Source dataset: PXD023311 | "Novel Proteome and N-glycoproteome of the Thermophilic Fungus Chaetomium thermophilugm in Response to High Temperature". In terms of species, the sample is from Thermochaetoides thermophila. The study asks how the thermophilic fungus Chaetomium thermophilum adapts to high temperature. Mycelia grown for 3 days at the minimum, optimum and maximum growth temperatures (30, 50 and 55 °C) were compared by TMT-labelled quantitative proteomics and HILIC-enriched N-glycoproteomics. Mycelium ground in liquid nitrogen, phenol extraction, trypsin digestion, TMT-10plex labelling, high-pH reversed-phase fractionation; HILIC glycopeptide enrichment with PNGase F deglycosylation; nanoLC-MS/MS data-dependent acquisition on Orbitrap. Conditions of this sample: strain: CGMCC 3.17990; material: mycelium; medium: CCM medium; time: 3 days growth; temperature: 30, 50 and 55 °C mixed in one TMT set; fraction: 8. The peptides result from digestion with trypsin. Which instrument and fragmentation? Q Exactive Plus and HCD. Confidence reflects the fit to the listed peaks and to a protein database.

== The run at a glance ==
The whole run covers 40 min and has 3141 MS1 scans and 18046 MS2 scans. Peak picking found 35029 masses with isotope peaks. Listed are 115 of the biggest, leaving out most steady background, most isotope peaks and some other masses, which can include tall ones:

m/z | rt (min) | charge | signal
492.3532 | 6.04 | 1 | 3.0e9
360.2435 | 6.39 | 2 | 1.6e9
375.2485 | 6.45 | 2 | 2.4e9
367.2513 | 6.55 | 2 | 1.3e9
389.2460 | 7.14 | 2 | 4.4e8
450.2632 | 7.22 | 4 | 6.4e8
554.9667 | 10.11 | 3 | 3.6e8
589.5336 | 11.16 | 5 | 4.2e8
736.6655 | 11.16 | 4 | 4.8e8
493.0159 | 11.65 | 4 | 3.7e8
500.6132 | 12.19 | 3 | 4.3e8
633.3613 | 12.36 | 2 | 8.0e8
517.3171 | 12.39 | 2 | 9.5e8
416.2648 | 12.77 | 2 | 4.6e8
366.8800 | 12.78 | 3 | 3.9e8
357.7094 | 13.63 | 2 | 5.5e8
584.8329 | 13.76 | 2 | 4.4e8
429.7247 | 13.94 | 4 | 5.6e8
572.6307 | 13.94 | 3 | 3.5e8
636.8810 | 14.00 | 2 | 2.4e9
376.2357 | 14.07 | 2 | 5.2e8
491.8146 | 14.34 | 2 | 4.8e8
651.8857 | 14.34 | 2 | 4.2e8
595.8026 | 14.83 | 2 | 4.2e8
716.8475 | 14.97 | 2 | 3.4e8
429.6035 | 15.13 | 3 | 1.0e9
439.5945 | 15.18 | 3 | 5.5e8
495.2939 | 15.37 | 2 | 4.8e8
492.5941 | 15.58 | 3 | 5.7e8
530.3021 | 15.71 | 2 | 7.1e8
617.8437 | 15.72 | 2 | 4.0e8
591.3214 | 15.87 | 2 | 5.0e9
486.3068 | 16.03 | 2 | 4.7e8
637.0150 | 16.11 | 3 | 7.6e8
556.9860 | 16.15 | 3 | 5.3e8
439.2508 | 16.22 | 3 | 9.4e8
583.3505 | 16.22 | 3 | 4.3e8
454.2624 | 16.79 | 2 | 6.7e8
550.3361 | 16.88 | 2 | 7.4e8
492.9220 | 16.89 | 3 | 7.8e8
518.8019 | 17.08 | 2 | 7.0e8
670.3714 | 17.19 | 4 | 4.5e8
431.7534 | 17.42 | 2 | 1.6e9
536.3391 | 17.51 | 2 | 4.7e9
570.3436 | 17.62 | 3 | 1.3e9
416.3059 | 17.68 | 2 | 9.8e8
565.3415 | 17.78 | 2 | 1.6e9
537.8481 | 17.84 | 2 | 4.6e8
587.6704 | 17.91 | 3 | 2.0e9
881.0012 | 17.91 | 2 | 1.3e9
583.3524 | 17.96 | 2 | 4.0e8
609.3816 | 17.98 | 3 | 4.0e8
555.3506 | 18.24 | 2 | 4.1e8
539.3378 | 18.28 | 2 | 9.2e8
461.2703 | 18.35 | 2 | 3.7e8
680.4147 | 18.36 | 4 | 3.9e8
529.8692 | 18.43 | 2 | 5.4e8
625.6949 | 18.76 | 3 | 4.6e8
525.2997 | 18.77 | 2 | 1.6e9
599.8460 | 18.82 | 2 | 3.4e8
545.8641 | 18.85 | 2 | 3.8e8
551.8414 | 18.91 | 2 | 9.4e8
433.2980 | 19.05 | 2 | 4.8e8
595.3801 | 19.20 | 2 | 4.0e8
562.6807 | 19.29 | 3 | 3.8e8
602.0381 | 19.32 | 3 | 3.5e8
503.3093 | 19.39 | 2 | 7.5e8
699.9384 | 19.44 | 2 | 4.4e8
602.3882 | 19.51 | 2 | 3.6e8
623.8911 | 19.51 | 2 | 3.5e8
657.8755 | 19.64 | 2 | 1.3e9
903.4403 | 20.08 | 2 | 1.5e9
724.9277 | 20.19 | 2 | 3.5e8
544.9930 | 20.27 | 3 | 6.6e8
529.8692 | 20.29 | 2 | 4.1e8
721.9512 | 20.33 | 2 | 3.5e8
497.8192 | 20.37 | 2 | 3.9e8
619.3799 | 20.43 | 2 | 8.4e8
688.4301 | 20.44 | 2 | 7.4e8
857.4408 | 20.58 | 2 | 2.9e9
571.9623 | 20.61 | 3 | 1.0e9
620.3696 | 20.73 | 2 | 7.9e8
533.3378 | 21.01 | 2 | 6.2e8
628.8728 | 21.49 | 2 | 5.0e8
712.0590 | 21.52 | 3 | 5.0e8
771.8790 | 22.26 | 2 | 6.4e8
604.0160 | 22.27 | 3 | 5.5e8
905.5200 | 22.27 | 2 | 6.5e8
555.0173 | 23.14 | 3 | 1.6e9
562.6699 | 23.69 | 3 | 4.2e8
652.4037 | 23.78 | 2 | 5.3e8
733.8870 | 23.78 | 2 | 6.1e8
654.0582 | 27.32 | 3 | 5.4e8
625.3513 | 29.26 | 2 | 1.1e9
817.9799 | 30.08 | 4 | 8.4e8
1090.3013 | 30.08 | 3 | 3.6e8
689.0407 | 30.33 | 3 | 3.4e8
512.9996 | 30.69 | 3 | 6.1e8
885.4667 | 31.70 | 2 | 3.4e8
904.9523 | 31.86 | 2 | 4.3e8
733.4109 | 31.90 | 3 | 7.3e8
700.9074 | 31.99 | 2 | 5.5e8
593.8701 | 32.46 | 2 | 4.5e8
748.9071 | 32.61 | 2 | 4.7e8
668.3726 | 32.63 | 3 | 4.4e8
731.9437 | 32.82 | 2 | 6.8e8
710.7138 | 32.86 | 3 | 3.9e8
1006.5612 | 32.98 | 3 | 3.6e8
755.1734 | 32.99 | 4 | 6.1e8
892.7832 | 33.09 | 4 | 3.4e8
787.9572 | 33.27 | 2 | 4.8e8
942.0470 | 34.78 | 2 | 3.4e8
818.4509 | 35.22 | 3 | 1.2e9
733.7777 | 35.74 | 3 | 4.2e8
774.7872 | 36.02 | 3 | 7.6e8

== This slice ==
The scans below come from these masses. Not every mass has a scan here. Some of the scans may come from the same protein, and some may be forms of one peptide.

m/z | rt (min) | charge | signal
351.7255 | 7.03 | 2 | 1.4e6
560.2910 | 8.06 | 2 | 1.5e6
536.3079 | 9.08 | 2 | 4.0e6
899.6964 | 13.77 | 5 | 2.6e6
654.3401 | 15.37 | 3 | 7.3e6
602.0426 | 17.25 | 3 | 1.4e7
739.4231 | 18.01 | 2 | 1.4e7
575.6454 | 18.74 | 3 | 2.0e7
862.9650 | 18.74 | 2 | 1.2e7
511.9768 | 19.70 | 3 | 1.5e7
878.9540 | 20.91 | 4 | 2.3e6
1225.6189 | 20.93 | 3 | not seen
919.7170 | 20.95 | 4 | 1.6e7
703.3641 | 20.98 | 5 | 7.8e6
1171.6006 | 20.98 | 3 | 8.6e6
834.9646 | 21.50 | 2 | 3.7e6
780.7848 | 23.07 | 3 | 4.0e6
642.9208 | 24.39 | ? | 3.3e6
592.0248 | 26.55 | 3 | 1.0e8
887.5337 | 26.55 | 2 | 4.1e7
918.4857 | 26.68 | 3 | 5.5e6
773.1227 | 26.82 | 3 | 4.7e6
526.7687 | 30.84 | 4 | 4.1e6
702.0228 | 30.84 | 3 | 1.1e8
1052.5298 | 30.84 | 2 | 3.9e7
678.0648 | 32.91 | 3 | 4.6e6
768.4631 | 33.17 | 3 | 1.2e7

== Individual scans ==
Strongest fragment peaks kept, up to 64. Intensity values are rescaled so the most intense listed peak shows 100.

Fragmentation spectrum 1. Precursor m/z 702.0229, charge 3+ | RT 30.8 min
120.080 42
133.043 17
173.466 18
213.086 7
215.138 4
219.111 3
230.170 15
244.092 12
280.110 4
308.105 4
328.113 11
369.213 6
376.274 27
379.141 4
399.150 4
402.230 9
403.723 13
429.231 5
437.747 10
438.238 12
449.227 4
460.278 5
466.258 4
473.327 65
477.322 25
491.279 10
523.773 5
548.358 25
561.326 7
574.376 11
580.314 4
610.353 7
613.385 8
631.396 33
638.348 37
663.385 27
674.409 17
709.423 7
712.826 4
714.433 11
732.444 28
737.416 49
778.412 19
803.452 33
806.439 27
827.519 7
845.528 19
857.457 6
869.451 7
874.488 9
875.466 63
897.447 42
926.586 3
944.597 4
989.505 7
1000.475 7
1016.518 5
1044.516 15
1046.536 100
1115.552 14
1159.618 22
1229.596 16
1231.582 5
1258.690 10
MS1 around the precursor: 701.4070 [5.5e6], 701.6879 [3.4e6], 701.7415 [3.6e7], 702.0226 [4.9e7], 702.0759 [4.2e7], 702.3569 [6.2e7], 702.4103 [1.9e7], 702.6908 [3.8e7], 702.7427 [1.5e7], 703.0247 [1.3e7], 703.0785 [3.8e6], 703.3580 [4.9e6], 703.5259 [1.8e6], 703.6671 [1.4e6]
Fragment annotation: 376.274 -> y1, 477.322 -> y2, 548.358 -> y3, 663.385 -> y4, 778.412 -> y5, 875.466 -> y6, 438.238 -> y6(2+), 989.505 -> y7, 491.279 -> b3, 638.348 -> b4, 737.416 -> b5, 897.447 -> b6, 1044.516 -> b7, 1115.552 -> b8, 1229.596 -> b9, 857.457 -> y6-18, 429.231 -> y6-18(2+), 610.353 -> a4, 709.423 -> a5, 869.451 -> a6, 1016.518 -> a7, 213.086 -> int. PD, 219.111 -> int. FA, 280.110 -> int. C(cam)F-28, 308.105 -> int. C(cam)F, 328.113 -> int. PDD, 379.141 -> int. C(cam)FA, 399.150 -> int. PDDA, 120.080 -> imm F, 133.043 -> imm C(cam), 230.170 -> whole tag
Putative peptide: (tmt)-GFGFVC(cam)FANPDDATK(tmt)
Certainty: confident
Source protein: Polyadenylate-binding protein (CTHT_0042990, G0SAP2, Chaetomium thermophilum)
Likely also present: (tmt)-VMTLEAGDIVLTGTPK(tmt) (3+, m/z 701.74): 460.278 -> b2, 473.327 -> y2, 561.326 -> b3, 574.376 -> y3, 631.396 -> y4, 674.409 -> b4, 732.444 -> y5, 803.452 -> b5, 845.528 -> y6, 874.488 -> b6, 944.597 -> y7, 1046.536 -> b8, 1159.618 -> b9, 1258.690 -> b10

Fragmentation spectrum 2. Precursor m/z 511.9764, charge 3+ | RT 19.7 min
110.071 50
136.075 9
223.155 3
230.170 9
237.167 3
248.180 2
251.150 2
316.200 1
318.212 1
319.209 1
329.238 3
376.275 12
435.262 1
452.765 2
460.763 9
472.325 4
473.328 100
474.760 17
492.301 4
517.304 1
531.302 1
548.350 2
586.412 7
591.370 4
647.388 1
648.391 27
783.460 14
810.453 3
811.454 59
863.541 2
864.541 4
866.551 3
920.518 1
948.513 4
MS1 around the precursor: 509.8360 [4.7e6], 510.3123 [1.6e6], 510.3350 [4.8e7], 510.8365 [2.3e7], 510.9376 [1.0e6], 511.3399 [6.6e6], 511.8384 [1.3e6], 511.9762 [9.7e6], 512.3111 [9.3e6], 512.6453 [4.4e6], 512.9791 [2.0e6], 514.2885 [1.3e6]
Fragment annotation: 376.275 -> y1, 473.328 -> y2, 237.167 -> y2(2+), 586.412 -> y3, 329.238 -> b1, 492.301 -> b2, 591.370 -> b3, 648.391 -> b4, 811.454 -> b5, 948.513 -> b6, 474.760 -> b6(2+), 531.302 -> b7(2+), 783.460 -> a5, 920.518 -> a6, 223.155 -> int. HI-28, 251.150 -> int. HI, 110.071 -> imm H, 136.075 -> imm Y, 230.170 -> whole tag
Putative peptide: (tmt)-VYVGYHIPK(tmt)
Certainty: confident
Source protein: Polyadenylate-binding protein (CTHT_0042990, G0SAP2, Chaetomium thermophilum)

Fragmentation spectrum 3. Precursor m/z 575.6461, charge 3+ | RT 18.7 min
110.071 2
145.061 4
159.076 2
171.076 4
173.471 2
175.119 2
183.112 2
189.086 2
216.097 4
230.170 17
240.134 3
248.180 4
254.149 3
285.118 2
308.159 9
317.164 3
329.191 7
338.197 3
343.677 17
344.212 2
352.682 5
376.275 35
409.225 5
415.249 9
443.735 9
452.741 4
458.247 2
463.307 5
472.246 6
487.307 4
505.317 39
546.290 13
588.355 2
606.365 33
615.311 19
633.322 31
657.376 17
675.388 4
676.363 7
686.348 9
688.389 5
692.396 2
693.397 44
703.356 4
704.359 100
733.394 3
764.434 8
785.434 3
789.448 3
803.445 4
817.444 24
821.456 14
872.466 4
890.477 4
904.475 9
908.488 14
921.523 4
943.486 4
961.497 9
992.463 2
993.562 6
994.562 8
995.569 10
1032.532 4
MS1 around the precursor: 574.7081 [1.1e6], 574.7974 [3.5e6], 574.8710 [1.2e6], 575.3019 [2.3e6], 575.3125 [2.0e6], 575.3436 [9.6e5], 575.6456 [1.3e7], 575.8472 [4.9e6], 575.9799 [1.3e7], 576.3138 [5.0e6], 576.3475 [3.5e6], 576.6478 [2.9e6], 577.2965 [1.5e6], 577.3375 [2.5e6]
Fragment annotation: 376.275 -> y1, 505.317 -> y2, 606.365 -> y3, 693.397 -> y4, 764.434 -> y5, 821.456 -> y6, 908.488 -> y7, 344.212 -> b1, 415.249 -> b2, 546.290 -> b3, 633.322 -> b4, 704.359 -> b5, 817.444 -> b6, 904.475 -> b7, 961.497 -> b8, 1032.532 -> b9, 487.307 -> y2-18, 588.355 -> y3-18, 675.388 -> y4-18, 338.197 -> y4-18(2+), 803.445 -> y6-18, 890.477 -> y7-18, 615.311 -> b4-18, 686.348 -> b5-18, 943.486 -> b8-18, 676.363 -> a5, 789.448 -> a6, 145.061 -> int. SG, 159.076 -> int. SA, 171.076 -> int. ST-18, 189.086 -> int. ST, 216.097 -> int. SGA, 230.170 -> whole tag
Putative peptide: (tmt)-NAMSALSGASTEK(tmt)
Certainty: confident
Source protein: Nascent polypeptide-associated complex subunit alpha-like UBA domain-containing protein (CTHT_0058830, G0SCY6, Chaetomium thermophilum)

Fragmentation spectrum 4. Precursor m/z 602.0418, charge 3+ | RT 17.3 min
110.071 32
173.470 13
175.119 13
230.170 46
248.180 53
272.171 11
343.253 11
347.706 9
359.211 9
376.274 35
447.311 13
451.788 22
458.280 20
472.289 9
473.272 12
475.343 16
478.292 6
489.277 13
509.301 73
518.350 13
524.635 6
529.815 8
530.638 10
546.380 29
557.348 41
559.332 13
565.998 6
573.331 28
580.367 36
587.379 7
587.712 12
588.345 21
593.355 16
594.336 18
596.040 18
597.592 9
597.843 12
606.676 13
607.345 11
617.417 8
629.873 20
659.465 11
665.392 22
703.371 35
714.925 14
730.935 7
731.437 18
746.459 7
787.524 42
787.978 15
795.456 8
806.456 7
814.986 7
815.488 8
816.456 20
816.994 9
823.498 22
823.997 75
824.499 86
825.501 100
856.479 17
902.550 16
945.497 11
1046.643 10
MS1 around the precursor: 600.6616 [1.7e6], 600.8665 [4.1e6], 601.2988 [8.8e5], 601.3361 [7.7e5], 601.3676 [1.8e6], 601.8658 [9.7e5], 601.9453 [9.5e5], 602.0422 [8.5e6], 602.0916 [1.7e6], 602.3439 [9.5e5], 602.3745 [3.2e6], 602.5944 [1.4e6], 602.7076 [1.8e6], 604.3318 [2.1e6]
Fragment annotation: 376.274 -> y1, 475.343 -> y2, 546.380 -> y3, 659.465 -> y4, 787.524 -> y6, 902.550 -> y7, 731.437 -> y10(2+), 343.253 -> b1, 451.788 -> b4(2+), 509.301 -> b5(2+), 573.331 -> b7(2+), 629.873 -> b8(2+), 665.392 -> b9(2+), 714.925 -> b10(2+), 596.040 -> prec-18(3+), 230.170 -> whole tag
Putative peptide: (tmt)-LSK(tmt)DDGAIAVK(tmt)
Certainty: confident
Source protein: GTP-binding protein (CTHT_0024310, G0S5C4, Chaetomium thermophilum)

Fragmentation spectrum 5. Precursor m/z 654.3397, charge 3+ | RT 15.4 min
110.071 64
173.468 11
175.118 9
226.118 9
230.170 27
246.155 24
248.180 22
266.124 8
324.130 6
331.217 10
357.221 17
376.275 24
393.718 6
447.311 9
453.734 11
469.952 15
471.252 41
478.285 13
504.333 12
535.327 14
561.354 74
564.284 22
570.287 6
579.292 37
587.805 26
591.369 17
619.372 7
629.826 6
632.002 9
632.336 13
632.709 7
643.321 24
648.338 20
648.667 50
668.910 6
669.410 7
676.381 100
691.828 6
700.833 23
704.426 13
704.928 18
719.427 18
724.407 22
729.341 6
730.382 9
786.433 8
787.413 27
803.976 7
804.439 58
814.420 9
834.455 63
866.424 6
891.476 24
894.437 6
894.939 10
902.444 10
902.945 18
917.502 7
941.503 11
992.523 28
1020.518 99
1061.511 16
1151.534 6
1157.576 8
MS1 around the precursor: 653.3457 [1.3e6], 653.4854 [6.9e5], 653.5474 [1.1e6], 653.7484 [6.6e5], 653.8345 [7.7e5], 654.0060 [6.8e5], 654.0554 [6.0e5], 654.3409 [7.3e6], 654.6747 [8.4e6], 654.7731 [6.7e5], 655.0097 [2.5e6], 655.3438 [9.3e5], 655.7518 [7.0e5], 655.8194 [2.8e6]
Fragment annotation: 376.275 -> y1, 447.311 -> y2, 504.333 -> y3, 561.354 -> y4, 676.381 -> y5, 804.439 -> y6, 941.503 -> y7, 471.252 -> y7(2+), 564.284 -> y9(2+), 331.217 -> b1, 478.285 -> b2, 591.369 -> b3, 719.427 -> b4, 834.455 -> b5, 891.476 -> b6, 1020.518 -> b7, 1157.576 -> b8, 579.292 -> b8(2+), 643.321 -> b9(2+), 700.833 -> b10(2+), 729.341 -> b11(2+), 786.433 -> y6-18, 787.413 -> y6-17, 393.718 -> y6-18(2+), 570.287 -> b8-18(2+), 691.828 -> b10-18(2+), 992.523 -> a7, 648.338 -> prec-18(3+), 648.667 -> prec-17(3+), 266.124 -> int. HQ, 324.130 -> int. GEH, 110.071 -> imm H, 230.170 -> whole tag
Putative peptide: (tmt)-TFLQDGEHQDGGAK(tmt)
Certainty: confident
Source protein: Uncharacterized protein (CTHT_0046190, G0S9K3, Chaetomium thermophilum)

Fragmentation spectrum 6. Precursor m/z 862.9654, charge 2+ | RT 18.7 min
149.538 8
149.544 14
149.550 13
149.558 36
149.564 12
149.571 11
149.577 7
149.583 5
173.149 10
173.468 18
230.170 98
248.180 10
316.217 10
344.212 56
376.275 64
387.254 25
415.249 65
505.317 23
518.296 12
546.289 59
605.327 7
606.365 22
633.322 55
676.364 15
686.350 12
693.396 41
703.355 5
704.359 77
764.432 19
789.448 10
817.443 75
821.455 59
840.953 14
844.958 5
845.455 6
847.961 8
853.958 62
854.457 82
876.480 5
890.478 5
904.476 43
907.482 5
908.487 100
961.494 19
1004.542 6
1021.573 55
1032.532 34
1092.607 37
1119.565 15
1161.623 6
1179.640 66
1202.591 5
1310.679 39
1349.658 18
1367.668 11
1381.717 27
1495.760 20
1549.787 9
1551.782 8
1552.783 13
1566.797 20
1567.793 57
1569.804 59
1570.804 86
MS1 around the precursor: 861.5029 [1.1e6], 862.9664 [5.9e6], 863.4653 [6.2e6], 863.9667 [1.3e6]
Same neutral mass as scan 3, in a different charge state and at about the same time. Recurring here: scan 3's b9, y1, y2, y3, y4, y5, y6 and y7.
Fragment annotation: 376.275 -> y1, 505.317 -> y2, 606.365 -> y3, 693.396 -> y4, 764.432 -> y5, 821.455 -> y6, 908.487 -> y7, 1021.573 -> y8, 1092.607 -> y9, 1179.640 -> y10, 1310.679 -> y11, 1381.717 -> y12, 344.212 -> b1, 415.249 -> b2, 546.289 -> b3, 633.322 -> b4, 704.359 -> b5, 817.443 -> b6, 904.476 -> b7, 961.494 -> b8, 1032.532 -> b9, 1119.565 -> b10, 1349.658 -> b12, 676.364 -> y4-17, 890.478 -> y7-18, 1004.542 -> y8-17, 1161.623 -> y10-18, 686.350 -> b5-18, 1202.591 -> b11-18, 316.217 -> a1, 387.254 -> a2, 518.296 -> a3, 605.327 -> a4, 789.448 -> a6, 876.480 -> a7, 853.958 -> prec-18(2+), 854.457 -> prec-17(2+), 230.170 -> whole tag
Putative peptide: (tmt)-NAMSALSGASTEK(tmt)
Certainty: confident
Source protein: Nascent polypeptide-associated complex subunit alpha-like UBA domain-containing protein (CTHT_0058830, G0SCY6, Chaetomium thermophilum)

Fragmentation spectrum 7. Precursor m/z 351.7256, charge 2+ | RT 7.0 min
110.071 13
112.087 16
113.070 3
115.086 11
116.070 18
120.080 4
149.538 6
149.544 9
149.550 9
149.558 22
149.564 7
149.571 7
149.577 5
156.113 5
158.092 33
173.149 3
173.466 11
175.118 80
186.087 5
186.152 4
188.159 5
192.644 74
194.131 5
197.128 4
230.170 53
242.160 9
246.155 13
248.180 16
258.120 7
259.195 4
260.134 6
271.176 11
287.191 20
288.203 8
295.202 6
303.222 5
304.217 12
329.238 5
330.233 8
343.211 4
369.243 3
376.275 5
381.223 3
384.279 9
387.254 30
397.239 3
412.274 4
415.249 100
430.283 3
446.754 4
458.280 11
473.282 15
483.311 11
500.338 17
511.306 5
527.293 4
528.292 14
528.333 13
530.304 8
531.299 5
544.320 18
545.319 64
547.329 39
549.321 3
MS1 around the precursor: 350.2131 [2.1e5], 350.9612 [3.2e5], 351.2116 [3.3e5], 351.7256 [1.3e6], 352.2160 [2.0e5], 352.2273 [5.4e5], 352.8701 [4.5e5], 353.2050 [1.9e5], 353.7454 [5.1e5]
Fragment annotation: none made
Putative peptide: no reliable match

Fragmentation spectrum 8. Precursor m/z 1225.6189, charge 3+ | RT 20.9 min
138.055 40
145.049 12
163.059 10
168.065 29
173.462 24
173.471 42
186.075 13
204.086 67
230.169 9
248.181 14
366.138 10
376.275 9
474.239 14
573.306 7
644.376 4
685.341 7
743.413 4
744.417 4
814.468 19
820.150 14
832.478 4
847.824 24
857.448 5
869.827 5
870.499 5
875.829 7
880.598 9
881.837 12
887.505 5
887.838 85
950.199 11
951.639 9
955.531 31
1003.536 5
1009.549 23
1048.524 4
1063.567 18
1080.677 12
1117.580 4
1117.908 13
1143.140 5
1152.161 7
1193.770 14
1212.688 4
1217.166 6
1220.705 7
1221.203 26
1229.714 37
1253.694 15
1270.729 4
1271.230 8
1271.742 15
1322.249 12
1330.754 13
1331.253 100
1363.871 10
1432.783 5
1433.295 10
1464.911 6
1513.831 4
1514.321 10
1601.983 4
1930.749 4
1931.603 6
Fragment annotation: 376.275 -> y1, 880.598 -> y3, 951.639 -> y4, 1080.677 -> y5, 1193.770 -> y6, 1363.871 -> y8, 1464.911 -> y9, 1601.983 -> y10, 474.239 -> b2, 573.306 -> b3, 743.413 -> b5, 857.448 -> b6, 138.055 -> HexNAc fragment, 168.065 -> HexNAc-2H2O, 186.075 -> HexNAc-H2O, 204.086 -> HexNAc, 366.138 -> HexHexNAc, 820.150 -> Y0(3+), 887.838 -> Y1(3+), 955.531 -> Y2(3+), 1009.549 -> Y3(3+), 1063.567 -> Y4(3+), 1117.580 -> Y5(3+), 1229.714 -> Y0(2+), 1331.253 -> Y1(2+), 1432.783 -> Y2(2+), 1513.831 -> Y3(2+), 230.169 -> whole tag, 1117.908 -> Y5(3+)+i, 1433.295 -> Y2(2+)+i, 1514.321 -> Y3(2+)+i
Putative peptide: (tmt)-EDVVAN(HexNAc2Hex5)HTAVIEAFK(tmt)K(tmt)
Certainty: fairly confident
Source protein: FAD-binding PCMH-type domain-containing protein (CTHT_0069200, G0SH96, Chaetomium thermophilum)

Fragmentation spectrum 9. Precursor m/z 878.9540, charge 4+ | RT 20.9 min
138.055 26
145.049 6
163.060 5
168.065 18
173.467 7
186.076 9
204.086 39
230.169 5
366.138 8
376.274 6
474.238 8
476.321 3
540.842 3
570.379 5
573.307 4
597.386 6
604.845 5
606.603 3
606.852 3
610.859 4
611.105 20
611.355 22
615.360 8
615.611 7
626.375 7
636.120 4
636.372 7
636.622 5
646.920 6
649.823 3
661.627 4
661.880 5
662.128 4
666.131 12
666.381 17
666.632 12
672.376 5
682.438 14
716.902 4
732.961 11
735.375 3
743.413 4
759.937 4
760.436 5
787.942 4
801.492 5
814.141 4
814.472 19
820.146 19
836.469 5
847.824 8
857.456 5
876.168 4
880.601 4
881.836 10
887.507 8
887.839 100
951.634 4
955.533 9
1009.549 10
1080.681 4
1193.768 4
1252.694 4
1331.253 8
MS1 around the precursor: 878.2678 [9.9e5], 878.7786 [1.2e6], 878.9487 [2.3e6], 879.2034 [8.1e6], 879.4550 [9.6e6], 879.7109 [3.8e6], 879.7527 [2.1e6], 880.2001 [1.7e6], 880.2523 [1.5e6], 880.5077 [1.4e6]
Fragment annotation: 376.274 -> y1, 880.601 -> y3, 951.634 -> y4, 476.321 -> y4(2+), 1080.681 -> y5, 540.842 -> y5(2+), 1193.768 -> y6, 597.386 -> y6(2+), 646.920 -> y7(2+), 682.438 -> y8(2+), 732.961 -> y9(2+), 801.492 -> y10(2+), 474.238 -> b2, 573.307 -> b3, 672.376 -> b4, 743.413 -> b5, 857.456 -> b6, 138.055 -> HexNAc fragment, 168.065 -> HexNAc-2H2O, 186.076 -> HexNAc-H2O, 204.086 -> HexNAc, 366.138 -> HexHexNAc, 615.360 -> Y0(4+), 666.131 -> Y1(4+), 716.902 -> Y2(4+), 820.146 -> Y0(3+), 887.839 -> Y1(3+), 955.533 -> Y2(3+), 1009.549 -> Y3(3+), 1331.253 -> Y1(2+), 230.169 -> whole tag, 615.611 -> Y0(4+)+i, 666.381 -> Y1(4+)+i, 666.632 -> Y1(4+)+2i
Putative peptide: (tmt)-EDVVAN(HexNAc2Hex4)HTAVIEAFK(tmt)K(tmt)
Certainty: fairly confident
Source protein: FAD-binding PCMH-type domain-containing protein (CTHT_0069200, G0SH96, Chaetomium thermophilum)

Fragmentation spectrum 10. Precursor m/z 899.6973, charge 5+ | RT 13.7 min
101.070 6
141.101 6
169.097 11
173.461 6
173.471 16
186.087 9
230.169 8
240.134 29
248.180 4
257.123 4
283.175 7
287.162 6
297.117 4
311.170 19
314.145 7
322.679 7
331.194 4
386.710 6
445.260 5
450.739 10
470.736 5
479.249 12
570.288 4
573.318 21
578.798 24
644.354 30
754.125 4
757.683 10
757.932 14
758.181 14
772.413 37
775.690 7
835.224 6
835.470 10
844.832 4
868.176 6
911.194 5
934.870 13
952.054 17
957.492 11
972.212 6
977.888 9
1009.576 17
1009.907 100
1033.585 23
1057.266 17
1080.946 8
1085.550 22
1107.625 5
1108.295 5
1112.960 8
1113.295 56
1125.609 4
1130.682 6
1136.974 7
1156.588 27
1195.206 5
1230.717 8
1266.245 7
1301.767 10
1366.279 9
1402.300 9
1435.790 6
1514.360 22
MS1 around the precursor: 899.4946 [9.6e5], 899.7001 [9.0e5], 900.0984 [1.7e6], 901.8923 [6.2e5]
Fragment annotation: 952.054 -> y10(2+), 1130.682 -> y11(2+), 754.125 -> y11(3+), 1195.206 -> y12(2+), 1230.717 -> y13(2+), 1266.245 -> y14(2+), 1301.767 -> y15(2+), 868.176 -> y15(3+), 1366.279 -> y16(2+), 911.194 -> y16(3+), 934.870 -> y17(3+), 1514.360 -> y19(2+), 1009.907 -> y19(3+), 1033.585 -> y20(3+), 1057.266 -> y21(3+), 1080.946 -> y22(3+), 1113.295 -> y23(3+), 1136.974 -> y24(3+), 445.260 -> b2, 573.318 -> b3, 644.354 -> b4, 772.413 -> b5, 957.492 -> b7, 1085.550 -> b8, 1156.588 -> b9, 141.101 -> int. AP-28, 169.097 -> int. AP, 186.087 -> int. QG, 240.134 -> int. APA, 257.123 -> int. QQ, 311.170 -> int. APAA, 314.145 -> int. QQG, 101.070 -> imm Q, 230.169 -> whole tag
Putative peptide: (tmt)-SQQAQQGQAPAAAPQAEAAAEK(tmt)PK(tmt)EEK(tmt)AEEQK(tmt) isolated at M+1
Certainty: confident
Source protein: Polyadenylate-binding protein (CTHT_0042990, G0SAP2, Chaetomium thermophilum)

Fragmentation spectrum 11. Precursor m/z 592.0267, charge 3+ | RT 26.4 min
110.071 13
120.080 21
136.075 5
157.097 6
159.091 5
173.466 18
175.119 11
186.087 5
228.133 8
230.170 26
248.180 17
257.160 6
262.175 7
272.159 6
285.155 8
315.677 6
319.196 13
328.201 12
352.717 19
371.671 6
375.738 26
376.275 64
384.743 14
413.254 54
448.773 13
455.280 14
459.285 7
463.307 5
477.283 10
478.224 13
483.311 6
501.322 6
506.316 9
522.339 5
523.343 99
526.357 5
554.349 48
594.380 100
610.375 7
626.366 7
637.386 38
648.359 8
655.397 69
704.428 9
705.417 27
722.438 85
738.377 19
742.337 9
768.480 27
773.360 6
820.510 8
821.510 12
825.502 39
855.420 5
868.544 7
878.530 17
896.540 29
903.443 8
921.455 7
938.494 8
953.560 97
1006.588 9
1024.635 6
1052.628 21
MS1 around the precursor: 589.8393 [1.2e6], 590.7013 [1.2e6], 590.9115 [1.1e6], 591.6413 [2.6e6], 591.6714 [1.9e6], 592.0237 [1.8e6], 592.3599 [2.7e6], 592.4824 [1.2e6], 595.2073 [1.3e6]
Fragment annotation: 376.275 -> y1, 523.343 -> y2, 262.175 -> y2(2+), 594.380 -> y3, 722.438 -> y4, 821.510 -> y5, 878.530 -> y6, 1006.588 -> y8, 455.280 -> b3, 554.349 -> b4, 655.397 -> b5, 768.480 -> b6, 825.502 -> b7, 896.540 -> b8, 953.560 -> b9, 1052.628 -> b10, 506.316 -> y2-17, 704.428 -> y4-18, 705.417 -> y4-17, 637.386 -> b5-18, 526.357 -> a4, 868.544 -> a8, 1024.635 -> a10, 157.097 -> int. GV, 186.087 -> int. GAG, 228.133 -> int. VQ, 272.159 -> int. AVT, 285.155 -> int. GVQ, 120.080 -> imm F, 230.170 -> whole tag
Putative peptide: (tmt)-GPAVTLGAGVQAFK(tmt)
Certainty: confident
Source protein: FAD-binding PCMH-type domain-containing protein (CTHT_0069200, G0SH96, Chaetomium thermophilum)

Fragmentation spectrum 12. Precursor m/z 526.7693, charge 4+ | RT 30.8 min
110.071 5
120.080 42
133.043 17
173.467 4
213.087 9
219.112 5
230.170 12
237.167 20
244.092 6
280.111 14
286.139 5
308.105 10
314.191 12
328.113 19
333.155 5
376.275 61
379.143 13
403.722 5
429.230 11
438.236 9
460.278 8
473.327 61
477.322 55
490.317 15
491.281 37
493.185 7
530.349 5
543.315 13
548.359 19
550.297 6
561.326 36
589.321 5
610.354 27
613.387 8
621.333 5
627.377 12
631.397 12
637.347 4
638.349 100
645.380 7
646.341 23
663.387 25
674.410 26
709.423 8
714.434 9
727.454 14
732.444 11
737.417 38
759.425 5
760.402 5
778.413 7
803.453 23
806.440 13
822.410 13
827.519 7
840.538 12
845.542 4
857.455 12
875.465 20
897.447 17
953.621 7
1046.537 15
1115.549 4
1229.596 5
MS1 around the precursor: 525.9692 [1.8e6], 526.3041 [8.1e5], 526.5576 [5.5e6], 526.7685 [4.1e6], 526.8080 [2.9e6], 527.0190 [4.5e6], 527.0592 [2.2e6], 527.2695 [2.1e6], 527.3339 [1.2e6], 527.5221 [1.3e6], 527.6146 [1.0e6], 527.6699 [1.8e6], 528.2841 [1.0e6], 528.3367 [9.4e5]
Same neutral mass as scan 1, in a different charge state and at about the same time. The peaks in common include scan 1's b9, y1, y2, y3, y4, y5, y6 and y6(2+).
Fragment annotation: 376.275 -> y1, 477.322 -> y2, 548.359 -> y3, 663.387 -> y4, 778.413 -> y5, 875.465 -> y6, 438.236 -> y6(2+), 491.281 -> b3, 638.349 -> b4, 737.417 -> b5, 897.447 -> b6, 1115.549 -> b8, 1229.596 -> b9, 530.349 -> y3-18, 645.380 -> y4-18, 760.402 -> y5-18, 857.455 -> y6-18, 429.230 -> y6-18(2+), 610.354 -> a4, 709.423 -> a5, 213.087 -> int. PD, 219.112 -> int. FA, 280.111 -> int. C(cam)F-28, 308.105 -> int. C(cam)F, 328.113 -> int. PDD, 333.155 -> int. FAN, 379.143 -> int. C(cam)FA, 493.185 -> int. C(cam)FAN, 120.080 -> imm F, 133.043 -> imm C(cam), 230.170 -> whole tag
Putative peptide: (tmt)-GFGFVC(cam)FANPDDATK(tmt)
Certainty: confident
Source protein: Polyadenylate-binding protein (CTHT_0042990, G0SAP2, Chaetomium thermophilum)
Likely also present: (tmt)-VMTLEAGDIVLTGTPK(tmt) (4+, m/z 526.56): 460.278 -> b2, 473.327 -> y2, 561.326 -> b3, 631.397 -> y4, 674.410 -> b4, 732.444 -> y5, 803.453 -> b5, 1046.537 -> b8

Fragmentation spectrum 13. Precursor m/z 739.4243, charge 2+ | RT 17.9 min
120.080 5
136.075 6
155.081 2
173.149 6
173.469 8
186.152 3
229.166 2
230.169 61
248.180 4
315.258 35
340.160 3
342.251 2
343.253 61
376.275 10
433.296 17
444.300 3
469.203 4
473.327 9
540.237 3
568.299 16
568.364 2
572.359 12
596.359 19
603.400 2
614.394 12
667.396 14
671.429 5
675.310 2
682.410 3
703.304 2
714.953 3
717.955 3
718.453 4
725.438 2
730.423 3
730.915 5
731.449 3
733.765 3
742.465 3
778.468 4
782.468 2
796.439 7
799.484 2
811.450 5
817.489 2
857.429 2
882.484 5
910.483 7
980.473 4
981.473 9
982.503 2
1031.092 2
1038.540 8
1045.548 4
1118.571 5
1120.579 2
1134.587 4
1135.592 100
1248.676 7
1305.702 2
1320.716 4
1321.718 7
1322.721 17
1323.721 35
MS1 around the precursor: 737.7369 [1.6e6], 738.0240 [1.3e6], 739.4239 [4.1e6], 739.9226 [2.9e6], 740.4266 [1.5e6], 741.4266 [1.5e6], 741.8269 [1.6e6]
Fragment annotation: 376.275 -> y1, 433.296 -> y2, 596.359 -> y3, 667.396 -> y4, 796.439 -> y5, 910.483 -> y6, 1038.540 -> y8, 1135.592 -> y9, 568.299 -> y9(2+), 343.253 -> b1, 568.364 -> b4, 682.410 -> b5, 811.450 -> b6, 882.484 -> b7, 1045.548 -> b8, 1118.571 -> y9-17, 315.258 -> a1, 730.423 -> prec-18(2+), 730.915 -> prec-17(2+), 155.081 -> int. PG, 340.160 -> int. PGAN, 469.203 -> int. PGANE, 540.237 -> int. PGANEA, 136.075 -> imm Y, 230.169 -> whole tag
Putative peptide: (tmt)-LPGANEAYGK(tmt)
Certainty: confident
Source protein: Carboxypeptidase (CTHT_0026440, G0S6J5, Chaetomium thermophilum)

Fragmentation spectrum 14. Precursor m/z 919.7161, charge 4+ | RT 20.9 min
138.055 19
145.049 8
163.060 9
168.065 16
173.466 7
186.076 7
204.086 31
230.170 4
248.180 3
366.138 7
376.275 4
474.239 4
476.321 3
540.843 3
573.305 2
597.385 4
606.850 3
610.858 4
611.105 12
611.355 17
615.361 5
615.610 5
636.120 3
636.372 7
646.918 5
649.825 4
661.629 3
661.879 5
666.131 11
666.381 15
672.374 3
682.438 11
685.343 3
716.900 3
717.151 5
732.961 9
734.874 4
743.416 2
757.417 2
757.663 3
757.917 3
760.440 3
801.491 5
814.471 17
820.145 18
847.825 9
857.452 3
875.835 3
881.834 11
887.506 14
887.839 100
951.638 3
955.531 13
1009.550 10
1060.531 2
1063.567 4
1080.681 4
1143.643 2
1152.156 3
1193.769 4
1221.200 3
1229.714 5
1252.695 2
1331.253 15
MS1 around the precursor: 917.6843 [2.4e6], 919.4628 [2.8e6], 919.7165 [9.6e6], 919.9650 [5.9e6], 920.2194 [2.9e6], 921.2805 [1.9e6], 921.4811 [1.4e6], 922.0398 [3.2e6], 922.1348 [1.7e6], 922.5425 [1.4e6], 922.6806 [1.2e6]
Fragment annotation: 376.275 -> y1, 951.638 -> y4, 476.321 -> y4(2+), 1080.681 -> y5, 540.843 -> y5(2+), 1193.769 -> y6, 597.385 -> y6(2+), 646.918 -> y7(2+), 682.438 -> y8(2+), 732.961 -> y9(2+), 801.491 -> y10(2+), 474.239 -> b2, 573.305 -> b3, 672.374 -> b4, 743.416 -> b5, 857.452 -> b6, 138.055 -> HexNAc fragment, 168.065 -> HexNAc-2H2O, 186.076 -> HexNAc-H2O, 204.086 -> HexNAc, 366.138 -> HexHexNAc, 615.361 -> Y0(4+), 666.131 -> Y1(4+), 716.900 -> Y2(4+), 757.417 -> Y3(4+), 820.145 -> Y0(3+), 887.839 -> Y1(3+), 955.531 -> Y2(3+), 1009.550 -> Y3(3+), 1063.567 -> Y4(3+), 1229.714 -> Y0(2+), 1331.253 -> Y1(2+), 230.170 -> whole tag, 615.610 -> Y0(4+)+i, 666.381 -> Y1(4+)+i, 717.151 -> Y2(4+)+i, 757.663 -> Y3(4+)+i, 757.917 -> Y3(4+)+2i
Putative peptide: (tmt)-EDVVAN(HexNAc2Hex5)HTAVIEAFK(tmt)K(tmt) isolated at M+1
Certainty: fairly confident
Source protein: FAD-binding PCMH-type domain-containing protein (CTHT_0069200, G0SH96, Chaetomium thermophilum)

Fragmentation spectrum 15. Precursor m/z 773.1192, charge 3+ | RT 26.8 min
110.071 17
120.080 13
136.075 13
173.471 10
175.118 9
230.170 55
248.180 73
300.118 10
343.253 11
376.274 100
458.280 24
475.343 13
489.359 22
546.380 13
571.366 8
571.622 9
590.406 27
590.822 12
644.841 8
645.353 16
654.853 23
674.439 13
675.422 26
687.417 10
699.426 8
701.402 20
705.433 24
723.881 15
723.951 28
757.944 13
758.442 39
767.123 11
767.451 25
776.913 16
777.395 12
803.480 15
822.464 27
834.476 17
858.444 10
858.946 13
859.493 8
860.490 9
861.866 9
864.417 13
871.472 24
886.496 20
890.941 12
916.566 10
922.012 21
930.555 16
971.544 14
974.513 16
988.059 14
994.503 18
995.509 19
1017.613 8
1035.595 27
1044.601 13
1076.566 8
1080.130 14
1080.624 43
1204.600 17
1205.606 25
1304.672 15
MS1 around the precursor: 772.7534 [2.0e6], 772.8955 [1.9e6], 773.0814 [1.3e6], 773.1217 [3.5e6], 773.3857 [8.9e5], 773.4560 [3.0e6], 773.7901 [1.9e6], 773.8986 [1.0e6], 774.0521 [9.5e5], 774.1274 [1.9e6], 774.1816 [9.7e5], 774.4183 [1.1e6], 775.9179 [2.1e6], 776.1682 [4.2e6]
Fragment annotation: none made
Putative peptide: none found

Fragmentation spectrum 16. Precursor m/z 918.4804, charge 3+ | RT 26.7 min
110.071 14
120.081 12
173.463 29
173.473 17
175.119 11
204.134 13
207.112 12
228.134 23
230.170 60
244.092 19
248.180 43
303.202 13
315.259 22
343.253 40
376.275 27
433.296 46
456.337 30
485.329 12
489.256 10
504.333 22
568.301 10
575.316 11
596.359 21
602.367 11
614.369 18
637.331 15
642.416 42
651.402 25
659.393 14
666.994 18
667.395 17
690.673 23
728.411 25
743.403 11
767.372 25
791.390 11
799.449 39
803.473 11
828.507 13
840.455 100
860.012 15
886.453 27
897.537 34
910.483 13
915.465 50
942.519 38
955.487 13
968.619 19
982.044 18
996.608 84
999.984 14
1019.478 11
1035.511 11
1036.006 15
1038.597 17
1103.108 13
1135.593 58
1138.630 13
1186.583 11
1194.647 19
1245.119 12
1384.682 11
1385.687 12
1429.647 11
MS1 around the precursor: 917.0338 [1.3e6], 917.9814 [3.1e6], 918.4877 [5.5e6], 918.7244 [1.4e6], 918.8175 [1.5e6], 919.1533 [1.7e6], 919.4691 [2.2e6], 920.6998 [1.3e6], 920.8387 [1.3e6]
Compared with scan 13, the neutral mass is about 1275.59 Da heavier. Recurring here: that scan's y1, y2, y3, y4, y6, y9 and y9(2+).
Fragment annotation: 376.275 -> y1, 433.296 -> y2, 596.359 -> y3, 667.395 -> y4, 910.483 -> y6, 1135.593 -> y9, 568.301 -> y9(2+), 803.473 -> y11(2+), 860.012 -> y12(2+), 982.044 -> y14(2+), 1038.597 -> y15(2+), 1103.108 -> y16(2+), 1138.630 -> y17(2+), 840.455 -> y19(3+), 1194.647 -> y18-17(2+), 1035.511 -> b17-17(2+), 207.112 -> a2, 120.081 -> imm F, 230.170 -> whole tag, 1036.006 -> b17-17(2+)+i
Putative peptide: SFNEAELEDLK(tmt)LPGANEAYGK(tmt)
Certainty: confident
Source protein: Carboxypeptidase (CTHT_0026440, G0S6J5, Chaetomium thermophilum)

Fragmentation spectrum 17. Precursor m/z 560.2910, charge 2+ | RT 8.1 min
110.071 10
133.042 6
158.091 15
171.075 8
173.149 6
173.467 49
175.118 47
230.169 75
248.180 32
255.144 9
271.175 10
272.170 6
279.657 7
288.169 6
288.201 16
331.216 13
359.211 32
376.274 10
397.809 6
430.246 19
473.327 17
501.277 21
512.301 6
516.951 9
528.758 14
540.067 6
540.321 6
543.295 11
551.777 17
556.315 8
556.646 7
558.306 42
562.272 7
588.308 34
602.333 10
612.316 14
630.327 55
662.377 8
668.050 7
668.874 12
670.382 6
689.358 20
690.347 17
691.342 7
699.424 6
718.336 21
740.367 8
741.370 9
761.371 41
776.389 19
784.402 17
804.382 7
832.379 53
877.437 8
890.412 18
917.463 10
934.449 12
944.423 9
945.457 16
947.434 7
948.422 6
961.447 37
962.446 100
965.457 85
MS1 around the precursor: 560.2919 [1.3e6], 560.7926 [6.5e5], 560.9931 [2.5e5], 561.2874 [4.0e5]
Fragment annotation: 175.118 -> y1, 288.201 -> y2, 562.272 -> y4, 761.371 -> y6, 359.211 -> b1, 430.246 -> b2, 558.306 -> b3, 718.336 -> b4, 832.379 -> b5, 945.457 -> b6, 158.091 -> y1-17, 271.175 -> y2-17, 331.216 -> a1, 804.382 -> a5, 917.463 -> a6, 551.777 -> prec-17(2+), 133.042 -> imm C(cam), 230.169 -> whole tag
Putative peptide: (tmt)-EAQC(cam)NLR
Certainty: confident
Source protein: FAR1 domain-containing protein (CTHT_0037200, G0S7W2, Chaetomium thermophilum)

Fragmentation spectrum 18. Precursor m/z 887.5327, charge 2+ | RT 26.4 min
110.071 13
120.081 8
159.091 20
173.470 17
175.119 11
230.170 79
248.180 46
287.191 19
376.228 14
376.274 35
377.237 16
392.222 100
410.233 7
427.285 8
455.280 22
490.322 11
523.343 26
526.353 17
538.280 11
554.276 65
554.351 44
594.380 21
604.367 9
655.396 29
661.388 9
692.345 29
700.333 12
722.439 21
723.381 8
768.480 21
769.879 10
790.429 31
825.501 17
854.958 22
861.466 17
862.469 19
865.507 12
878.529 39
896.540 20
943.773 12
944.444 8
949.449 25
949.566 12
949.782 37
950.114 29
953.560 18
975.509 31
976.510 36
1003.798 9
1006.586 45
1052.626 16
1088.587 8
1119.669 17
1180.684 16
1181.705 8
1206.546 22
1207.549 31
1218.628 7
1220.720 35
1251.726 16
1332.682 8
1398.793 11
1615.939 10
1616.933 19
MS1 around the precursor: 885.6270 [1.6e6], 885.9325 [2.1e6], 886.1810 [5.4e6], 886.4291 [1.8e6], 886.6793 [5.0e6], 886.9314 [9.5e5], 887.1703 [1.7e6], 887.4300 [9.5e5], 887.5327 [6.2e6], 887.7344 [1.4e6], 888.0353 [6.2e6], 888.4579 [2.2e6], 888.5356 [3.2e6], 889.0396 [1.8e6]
Same neutral mass as scan 11, in a different charge state and at about the same time. Recurring here: scan 11's b9, b10, y1, y2, y3, y4, y6 and y8.
Fragment annotation: 376.274 -> y1, 523.343 -> y2, 594.380 -> y3, 722.439 -> y4, 878.529 -> y6, 949.566 -> y7, 1006.586 -> y8, 1119.669 -> y9, 1220.720 -> y10, 287.191 -> b1, 455.280 -> b3, 554.351 -> b4, 655.396 -> b5, 768.480 -> b6, 825.501 -> b7, 896.540 -> b8, 953.560 -> b9, 1052.626 -> b10, 1180.684 -> b11, 1251.726 -> b12, 1398.793 -> b13, 427.285 -> a3, 526.353 -> a4, 120.081 -> imm F, 230.170 -> whole tag
Putative peptide: (tmt)-GPAVTLGAGVQAFK(tmt)
Certainty: confident
Source protein: FAD-binding PCMH-type domain-containing protein (CTHT_0069200, G0SH96, Chaetomium thermophilum)

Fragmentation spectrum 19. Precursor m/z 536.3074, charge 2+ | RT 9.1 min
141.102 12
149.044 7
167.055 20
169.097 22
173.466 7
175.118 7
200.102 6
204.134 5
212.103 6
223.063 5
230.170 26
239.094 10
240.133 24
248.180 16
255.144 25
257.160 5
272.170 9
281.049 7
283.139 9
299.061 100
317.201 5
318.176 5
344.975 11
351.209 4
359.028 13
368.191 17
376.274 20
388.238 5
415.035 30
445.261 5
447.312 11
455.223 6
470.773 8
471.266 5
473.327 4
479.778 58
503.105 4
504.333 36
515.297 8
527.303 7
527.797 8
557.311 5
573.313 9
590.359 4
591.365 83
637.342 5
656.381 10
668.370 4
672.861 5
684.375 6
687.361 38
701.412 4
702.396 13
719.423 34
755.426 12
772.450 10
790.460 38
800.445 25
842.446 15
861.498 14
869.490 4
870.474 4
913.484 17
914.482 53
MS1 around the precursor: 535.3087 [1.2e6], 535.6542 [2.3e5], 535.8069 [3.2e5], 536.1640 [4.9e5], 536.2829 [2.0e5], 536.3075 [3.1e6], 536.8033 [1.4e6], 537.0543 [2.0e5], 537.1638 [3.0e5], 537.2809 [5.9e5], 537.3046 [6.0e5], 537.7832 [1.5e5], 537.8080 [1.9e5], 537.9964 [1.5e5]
Fragment annotation: 175.118 -> y1, 272.170 -> y2, 684.375 -> y6, 317.201 -> b1, 388.238 -> b2, 445.261 -> b3, 573.313 -> b4, 687.361 -> b5, 800.445 -> b6, 255.144 -> y2-17, 772.450 -> a6, 527.303 -> prec-18(2+), 527.797 -> prec-17(2+), 230.170 -> whole tag
Putative peptide: (tmt)-SAGQNLPR
Certainty: confident
Source protein: FAD-binding PCMH-type domain-containing protein (CTHT_0069200, G0SH96, Chaetomium thermophilum)

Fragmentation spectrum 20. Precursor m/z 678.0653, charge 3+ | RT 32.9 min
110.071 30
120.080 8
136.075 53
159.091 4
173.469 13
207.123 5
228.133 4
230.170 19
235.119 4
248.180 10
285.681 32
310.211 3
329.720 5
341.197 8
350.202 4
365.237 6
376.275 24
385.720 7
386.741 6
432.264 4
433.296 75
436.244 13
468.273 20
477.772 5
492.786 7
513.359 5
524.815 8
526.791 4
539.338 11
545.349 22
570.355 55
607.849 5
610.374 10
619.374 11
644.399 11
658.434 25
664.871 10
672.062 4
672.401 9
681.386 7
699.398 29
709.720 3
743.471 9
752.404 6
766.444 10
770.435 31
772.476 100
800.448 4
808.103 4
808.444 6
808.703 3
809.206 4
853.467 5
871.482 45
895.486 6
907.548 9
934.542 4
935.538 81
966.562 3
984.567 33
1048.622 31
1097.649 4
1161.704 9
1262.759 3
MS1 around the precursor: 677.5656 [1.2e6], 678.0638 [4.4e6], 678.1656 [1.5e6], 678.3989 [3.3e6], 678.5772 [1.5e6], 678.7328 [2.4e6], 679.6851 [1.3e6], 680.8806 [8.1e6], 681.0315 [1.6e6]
Fragment annotation: 376.275 -> y1, 433.296 -> y2, 570.355 -> y3, 285.681 -> y3(2+), 699.398 -> y4, 350.202 -> y4(2+), 770.435 -> y5, 385.720 -> y5(2+), 871.482 -> y6, 436.244 -> y6(2+), 984.567 -> y7, 492.786 -> y7(2+), 1097.649 -> y8, 432.264 -> b2, 545.349 -> b3, 658.434 -> b4, 772.476 -> b5, 935.538 -> b6, 1048.622 -> b7, 1161.704 -> b8, 1262.759 -> b9, 800.448 -> b12(2+), 681.386 -> y4-18, 341.197 -> y4-18(2+), 853.467 -> y6-18, 966.562 -> y7-18, 907.548 -> a6, 672.062 -> prec-18(3+), 228.133 -> int. LN, 110.071 -> imm H, 136.075 -> imm Y, 230.170 -> whole tag, 672.401 -> prec-18(3+)+i
Putative peptide: (tmt)-TTLLNYILTAEHGK(tmt)
Certainty: confident
Source protein: CobW/HypB/UreG nucleotide-binding domain-containing protein (CTHT_0033040, G0S5I1, Chaetomium thermophilum)

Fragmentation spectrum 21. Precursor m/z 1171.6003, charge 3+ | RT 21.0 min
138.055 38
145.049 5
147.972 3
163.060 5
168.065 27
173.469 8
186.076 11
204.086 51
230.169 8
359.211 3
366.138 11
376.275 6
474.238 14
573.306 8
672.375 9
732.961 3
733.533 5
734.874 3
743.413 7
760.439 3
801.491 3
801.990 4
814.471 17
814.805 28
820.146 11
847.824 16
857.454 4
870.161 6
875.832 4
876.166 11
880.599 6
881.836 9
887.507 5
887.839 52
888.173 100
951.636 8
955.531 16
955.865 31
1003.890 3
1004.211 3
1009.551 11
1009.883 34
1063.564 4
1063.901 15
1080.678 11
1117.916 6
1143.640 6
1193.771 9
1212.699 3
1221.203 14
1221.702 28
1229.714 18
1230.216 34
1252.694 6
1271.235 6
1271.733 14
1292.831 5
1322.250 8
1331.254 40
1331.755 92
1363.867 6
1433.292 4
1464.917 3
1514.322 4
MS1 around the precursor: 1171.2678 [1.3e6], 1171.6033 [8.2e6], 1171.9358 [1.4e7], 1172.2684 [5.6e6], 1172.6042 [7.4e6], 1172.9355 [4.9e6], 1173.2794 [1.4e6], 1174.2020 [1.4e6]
Fragment annotation: 376.275 -> y1, 733.533 -> y2, 880.599 -> y3, 951.636 -> y4, 1080.678 -> y5, 1193.771 -> y6, 1292.831 -> y7, 1363.867 -> y8, 1464.917 -> y9, 732.961 -> y9(2+), 801.491 -> y10(2+), 359.211 -> b1, 474.238 -> b2, 573.306 -> b3, 672.375 -> b4, 743.413 -> b5, 857.454 -> b6, 138.055 -> HexNAc fragment, 168.065 -> HexNAc-2H2O, 186.076 -> HexNAc-H2O, 204.086 -> HexNAc, 366.138 -> HexHexNAc, 820.146 -> Y0(3+), 887.839 -> Y1(3+), 955.531 -> Y2(3+), 1009.551 -> Y3(3+), 1063.564 -> Y4(3+), 1229.714 -> Y0(2+), 1331.254 -> Y1(2+), 230.169 -> whole tag, 801.990 -> y10(2+)+i, 888.173 -> Y1(3+)+i, 955.865 -> Y2(3+)+i, 1009.883 -> Y3(3+)+i, 1230.216 -> Y0(2+)+i, 1331.755 -> Y1(2+)+i
Putative peptide: (tmt)-EDVVAN(HexNAc2Hex4)HTAVIEAFK(tmt)K(tmt)
Certainty: fairly confident
Source protein: FAD-binding PCMH-type domain-containing protein (CTHT_0069200, G0SH96, Chaetomium thermophilum)

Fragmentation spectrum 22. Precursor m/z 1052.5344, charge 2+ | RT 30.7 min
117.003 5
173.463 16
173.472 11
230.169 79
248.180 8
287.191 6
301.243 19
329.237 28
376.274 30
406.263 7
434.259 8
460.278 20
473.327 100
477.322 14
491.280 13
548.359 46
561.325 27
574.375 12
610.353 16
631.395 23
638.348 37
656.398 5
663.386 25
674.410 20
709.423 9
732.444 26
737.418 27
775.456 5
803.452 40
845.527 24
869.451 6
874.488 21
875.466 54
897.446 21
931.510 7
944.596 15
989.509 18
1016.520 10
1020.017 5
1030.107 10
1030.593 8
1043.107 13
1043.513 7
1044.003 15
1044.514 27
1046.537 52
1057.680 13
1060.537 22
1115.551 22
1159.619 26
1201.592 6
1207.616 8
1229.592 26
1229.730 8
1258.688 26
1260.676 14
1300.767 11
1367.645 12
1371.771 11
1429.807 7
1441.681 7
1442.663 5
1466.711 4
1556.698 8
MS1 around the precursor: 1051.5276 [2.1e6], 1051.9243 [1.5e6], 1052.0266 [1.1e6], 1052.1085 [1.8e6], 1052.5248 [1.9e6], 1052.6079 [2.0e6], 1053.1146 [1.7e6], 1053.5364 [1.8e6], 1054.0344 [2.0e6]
The same neutral mass as scan 12, at another charge and at about the same time. The peaks in common include that scan's b6, b8, b9, y1, y2, y3, y4 and y6.
Fragment annotation: 376.274 -> y1, 477.322 -> y2, 548.359 -> y3, 663.386 -> y4, 875.466 -> y6, 989.509 -> y7, 1060.537 -> y8, 1207.616 -> y9, 1367.645 -> y10, 1466.711 -> y11, 287.191 -> b1, 434.259 -> b2, 491.280 -> b3, 638.348 -> b4, 737.418 -> b5, 897.446 -> b6, 1044.514 -> b7, 1115.551 -> b8, 1229.592 -> b9, 1441.681 -> b11, 1556.698 -> b12, 406.263 -> a2, 610.353 -> a4, 709.423 -> a5, 869.451 -> a6, 1016.520 -> a7, 1201.592 -> a9, 230.169 -> whole tag
Putative peptide: (tmt)-GFGFVC(cam)FANPDDATK(tmt)
Certainty: confident
Source protein: Polyadenylate-binding protein (CTHT_0042990, G0SAP2, Chaetomium thermophilum)

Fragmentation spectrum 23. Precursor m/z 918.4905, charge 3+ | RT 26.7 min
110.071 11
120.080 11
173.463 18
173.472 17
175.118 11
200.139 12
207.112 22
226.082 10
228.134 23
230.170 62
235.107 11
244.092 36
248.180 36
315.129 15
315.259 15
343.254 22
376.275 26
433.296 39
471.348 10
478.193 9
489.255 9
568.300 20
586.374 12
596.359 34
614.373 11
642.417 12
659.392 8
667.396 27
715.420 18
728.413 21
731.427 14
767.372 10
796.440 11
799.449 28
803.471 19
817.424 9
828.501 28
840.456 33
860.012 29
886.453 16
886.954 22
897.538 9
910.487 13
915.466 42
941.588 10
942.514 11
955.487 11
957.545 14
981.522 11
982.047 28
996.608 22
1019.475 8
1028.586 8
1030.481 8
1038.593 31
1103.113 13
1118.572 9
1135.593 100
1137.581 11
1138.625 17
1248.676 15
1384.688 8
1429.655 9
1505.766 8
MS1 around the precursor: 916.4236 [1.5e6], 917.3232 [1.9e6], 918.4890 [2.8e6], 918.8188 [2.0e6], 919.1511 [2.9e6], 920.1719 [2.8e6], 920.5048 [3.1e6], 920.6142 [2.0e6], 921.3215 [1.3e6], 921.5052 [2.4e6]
Same precursor as scan 16 and at about the same time. The peaks in common include scan 16's y9(2+), y11(2+), y12(2+), y14(2+), y15(2+), y16(2+), y17(2+) and y19(3+).
Fragment annotation: 376.275 -> y1, 433.296 -> y2, 596.359 -> y3, 667.396 -> y4, 796.440 -> y5, 910.487 -> y6, 981.522 -> y7, 1135.593 -> y9, 568.300 -> y9(2+), 1248.676 -> y10, 803.471 -> y11(2+), 860.012 -> y12(2+), 982.047 -> y14(2+), 1038.593 -> y15(2+), 1103.113 -> y16(2+), 1138.625 -> y17(2+), 840.456 -> y19(3+), 235.107 -> b2, 478.193 -> b4, 1505.766 -> b11, 1118.572 -> y9-17, 207.112 -> a2, 226.082 -> int. NE-18, 244.092 -> int. NE, 315.129 -> int. NEA, 471.348 -> int. LK(tmt), 586.374 -> int. DLK(tmt), 715.420 -> int. EDLK(tmt), 120.080 -> imm F, 230.170 -> whole tag
Putative peptide: SFNEAELEDLK(tmt)LPGANEAYGK(tmt)
Certainty: fairly confident
Source protein: Carboxypeptidase (CTHT_0026440, G0S6J5, Chaetomium thermophilum)

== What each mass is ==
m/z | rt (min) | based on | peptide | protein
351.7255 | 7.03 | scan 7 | unassigned | -
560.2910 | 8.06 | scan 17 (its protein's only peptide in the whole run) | (tmt)-EAQC(cam)NLR | FAR1 domain-containing protein (G0S7W2) (rests on one peptide)
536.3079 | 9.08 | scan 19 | (tmt)-SAGQNLPR | FAD-binding PCMH-type domain-containing protein (G0SH96)
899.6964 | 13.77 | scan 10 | (tmt)-SQQAQQGQAPAAAPQAEAAAEK(tmt)PK(tmt)EEK(tmt)AEEQK(tmt) isolated at M+1 | Polyadenylate-binding protein (G0SAP2)
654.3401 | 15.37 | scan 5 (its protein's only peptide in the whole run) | (tmt)-TFLQDGEHQDGGAK(tmt) | Uncharacterized protein (G0S9K3) (rests on one peptide)
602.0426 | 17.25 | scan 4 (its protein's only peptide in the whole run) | (tmt)-LSK(tmt)DDGAIAVK(tmt) | GTP-binding protein (G0S5C4) (rests on one peptide)
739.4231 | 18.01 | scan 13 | (tmt)-LPGANEAYGK(tmt) | Carboxypeptidase (G0S6J5)
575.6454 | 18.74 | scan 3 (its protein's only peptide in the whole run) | (tmt)-NAMSALSGASTEK(tmt) | Nascent polypeptide-associated complex subunit alpha-like UBA domain-containing protein (G0SCY6) (rests on one peptide)
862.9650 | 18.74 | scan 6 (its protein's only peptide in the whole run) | (tmt)-NAMSALSGASTEK(tmt) | Nascent polypeptide-associated complex subunit alpha-like UBA domain-containing protein (G0SCY6) (rests on one peptide)
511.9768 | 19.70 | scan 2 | (tmt)-VYVGYHIPK(tmt) | Polyadenylate-binding protein (G0SAP2)
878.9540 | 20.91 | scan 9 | (tmt)-EDVVAN(HexNAc2Hex4)HTAVIEAFK(tmt)K(tmt) | FAD-binding PCMH-type domain-containing protein (G0SH96)
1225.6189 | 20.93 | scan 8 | (tmt)-EDVVAN(HexNAc2Hex5)HTAVIEAFK(tmt)K(tmt) | FAD-binding PCMH-type domain-containing protein (G0SH96)
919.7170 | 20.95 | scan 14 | (tmt)-EDVVAN(HexNAc2Hex5)HTAVIEAFK(tmt)K(tmt) isolated at M+1 | FAD-binding PCMH-type domain-containing protein (G0SH96)
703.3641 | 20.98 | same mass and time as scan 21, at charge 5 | (tmt)-EDVVAN(HexNAc2Hex4)HTAVIEAFK(tmt)K(tmt) | FAD-binding PCMH-type domain-containing protein (G0SH96)
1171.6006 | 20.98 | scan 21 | (tmt)-EDVVAN(HexNAc2Hex4)HTAVIEAFK(tmt)K(tmt) | FAD-binding PCMH-type domain-containing protein (G0SH96)
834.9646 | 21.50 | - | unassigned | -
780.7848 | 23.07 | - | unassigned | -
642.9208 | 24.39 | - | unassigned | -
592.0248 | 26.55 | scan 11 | (tmt)-GPAVTLGAGVQAFK(tmt) | FAD-binding PCMH-type domain-containing protein (G0SH96)
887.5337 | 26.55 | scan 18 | (tmt)-GPAVTLGAGVQAFK(tmt) | FAD-binding PCMH-type domain-containing protein (G0SH96)
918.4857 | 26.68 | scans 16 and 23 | SFNEAELEDLK(tmt)LPGANEAYGK(tmt) | Carboxypeptidase (G0S6J5)
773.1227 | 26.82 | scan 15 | unassigned | -
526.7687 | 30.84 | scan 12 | (tmt)-GFGFVC(cam)FANPDDATK(tmt) | Polyadenylate-binding protein (G0SAP2)
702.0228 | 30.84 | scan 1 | (tmt)-GFGFVC(cam)FANPDDATK(tmt) | Polyadenylate-binding protein (G0SAP2)
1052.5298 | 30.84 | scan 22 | (tmt)-GFGFVC(cam)FANPDDATK(tmt) | Polyadenylate-binding protein (G0SAP2)
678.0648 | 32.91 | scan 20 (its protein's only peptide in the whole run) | (tmt)-TTLLNYILTAEHGK(tmt) | CobW/HypB/UreG nucleotide-binding domain-containing protein (G0S5I1) (rests on one peptide)
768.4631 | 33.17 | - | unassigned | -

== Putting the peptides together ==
- Scans 1, 2, 10, 12 and 22: 3 peptides of Polyadenylate-binding protein (CTHT_0042990, G0SAP2, Chaetomium thermophilum). These scans cover residues 226-234, 435-449 and 745-776 of its 777 residues.
- Scans 8, 9, 11, 14, 18, 19 and 21: 3 peptides of FAD-binding PCMH-type domain-containing protein (CTHT_0069200, G0SH96, Chaetomium thermophilum). These scans cover residues 216-229, 448-463 and 477-484 of its 603 residues.
- Scans 13, 16 and 23: 2 peptides of Carboxypeptidase (CTHT_0026440, G0S6J5, Chaetomium thermophilum). These scans cover residues 492-512 of its 554 residues.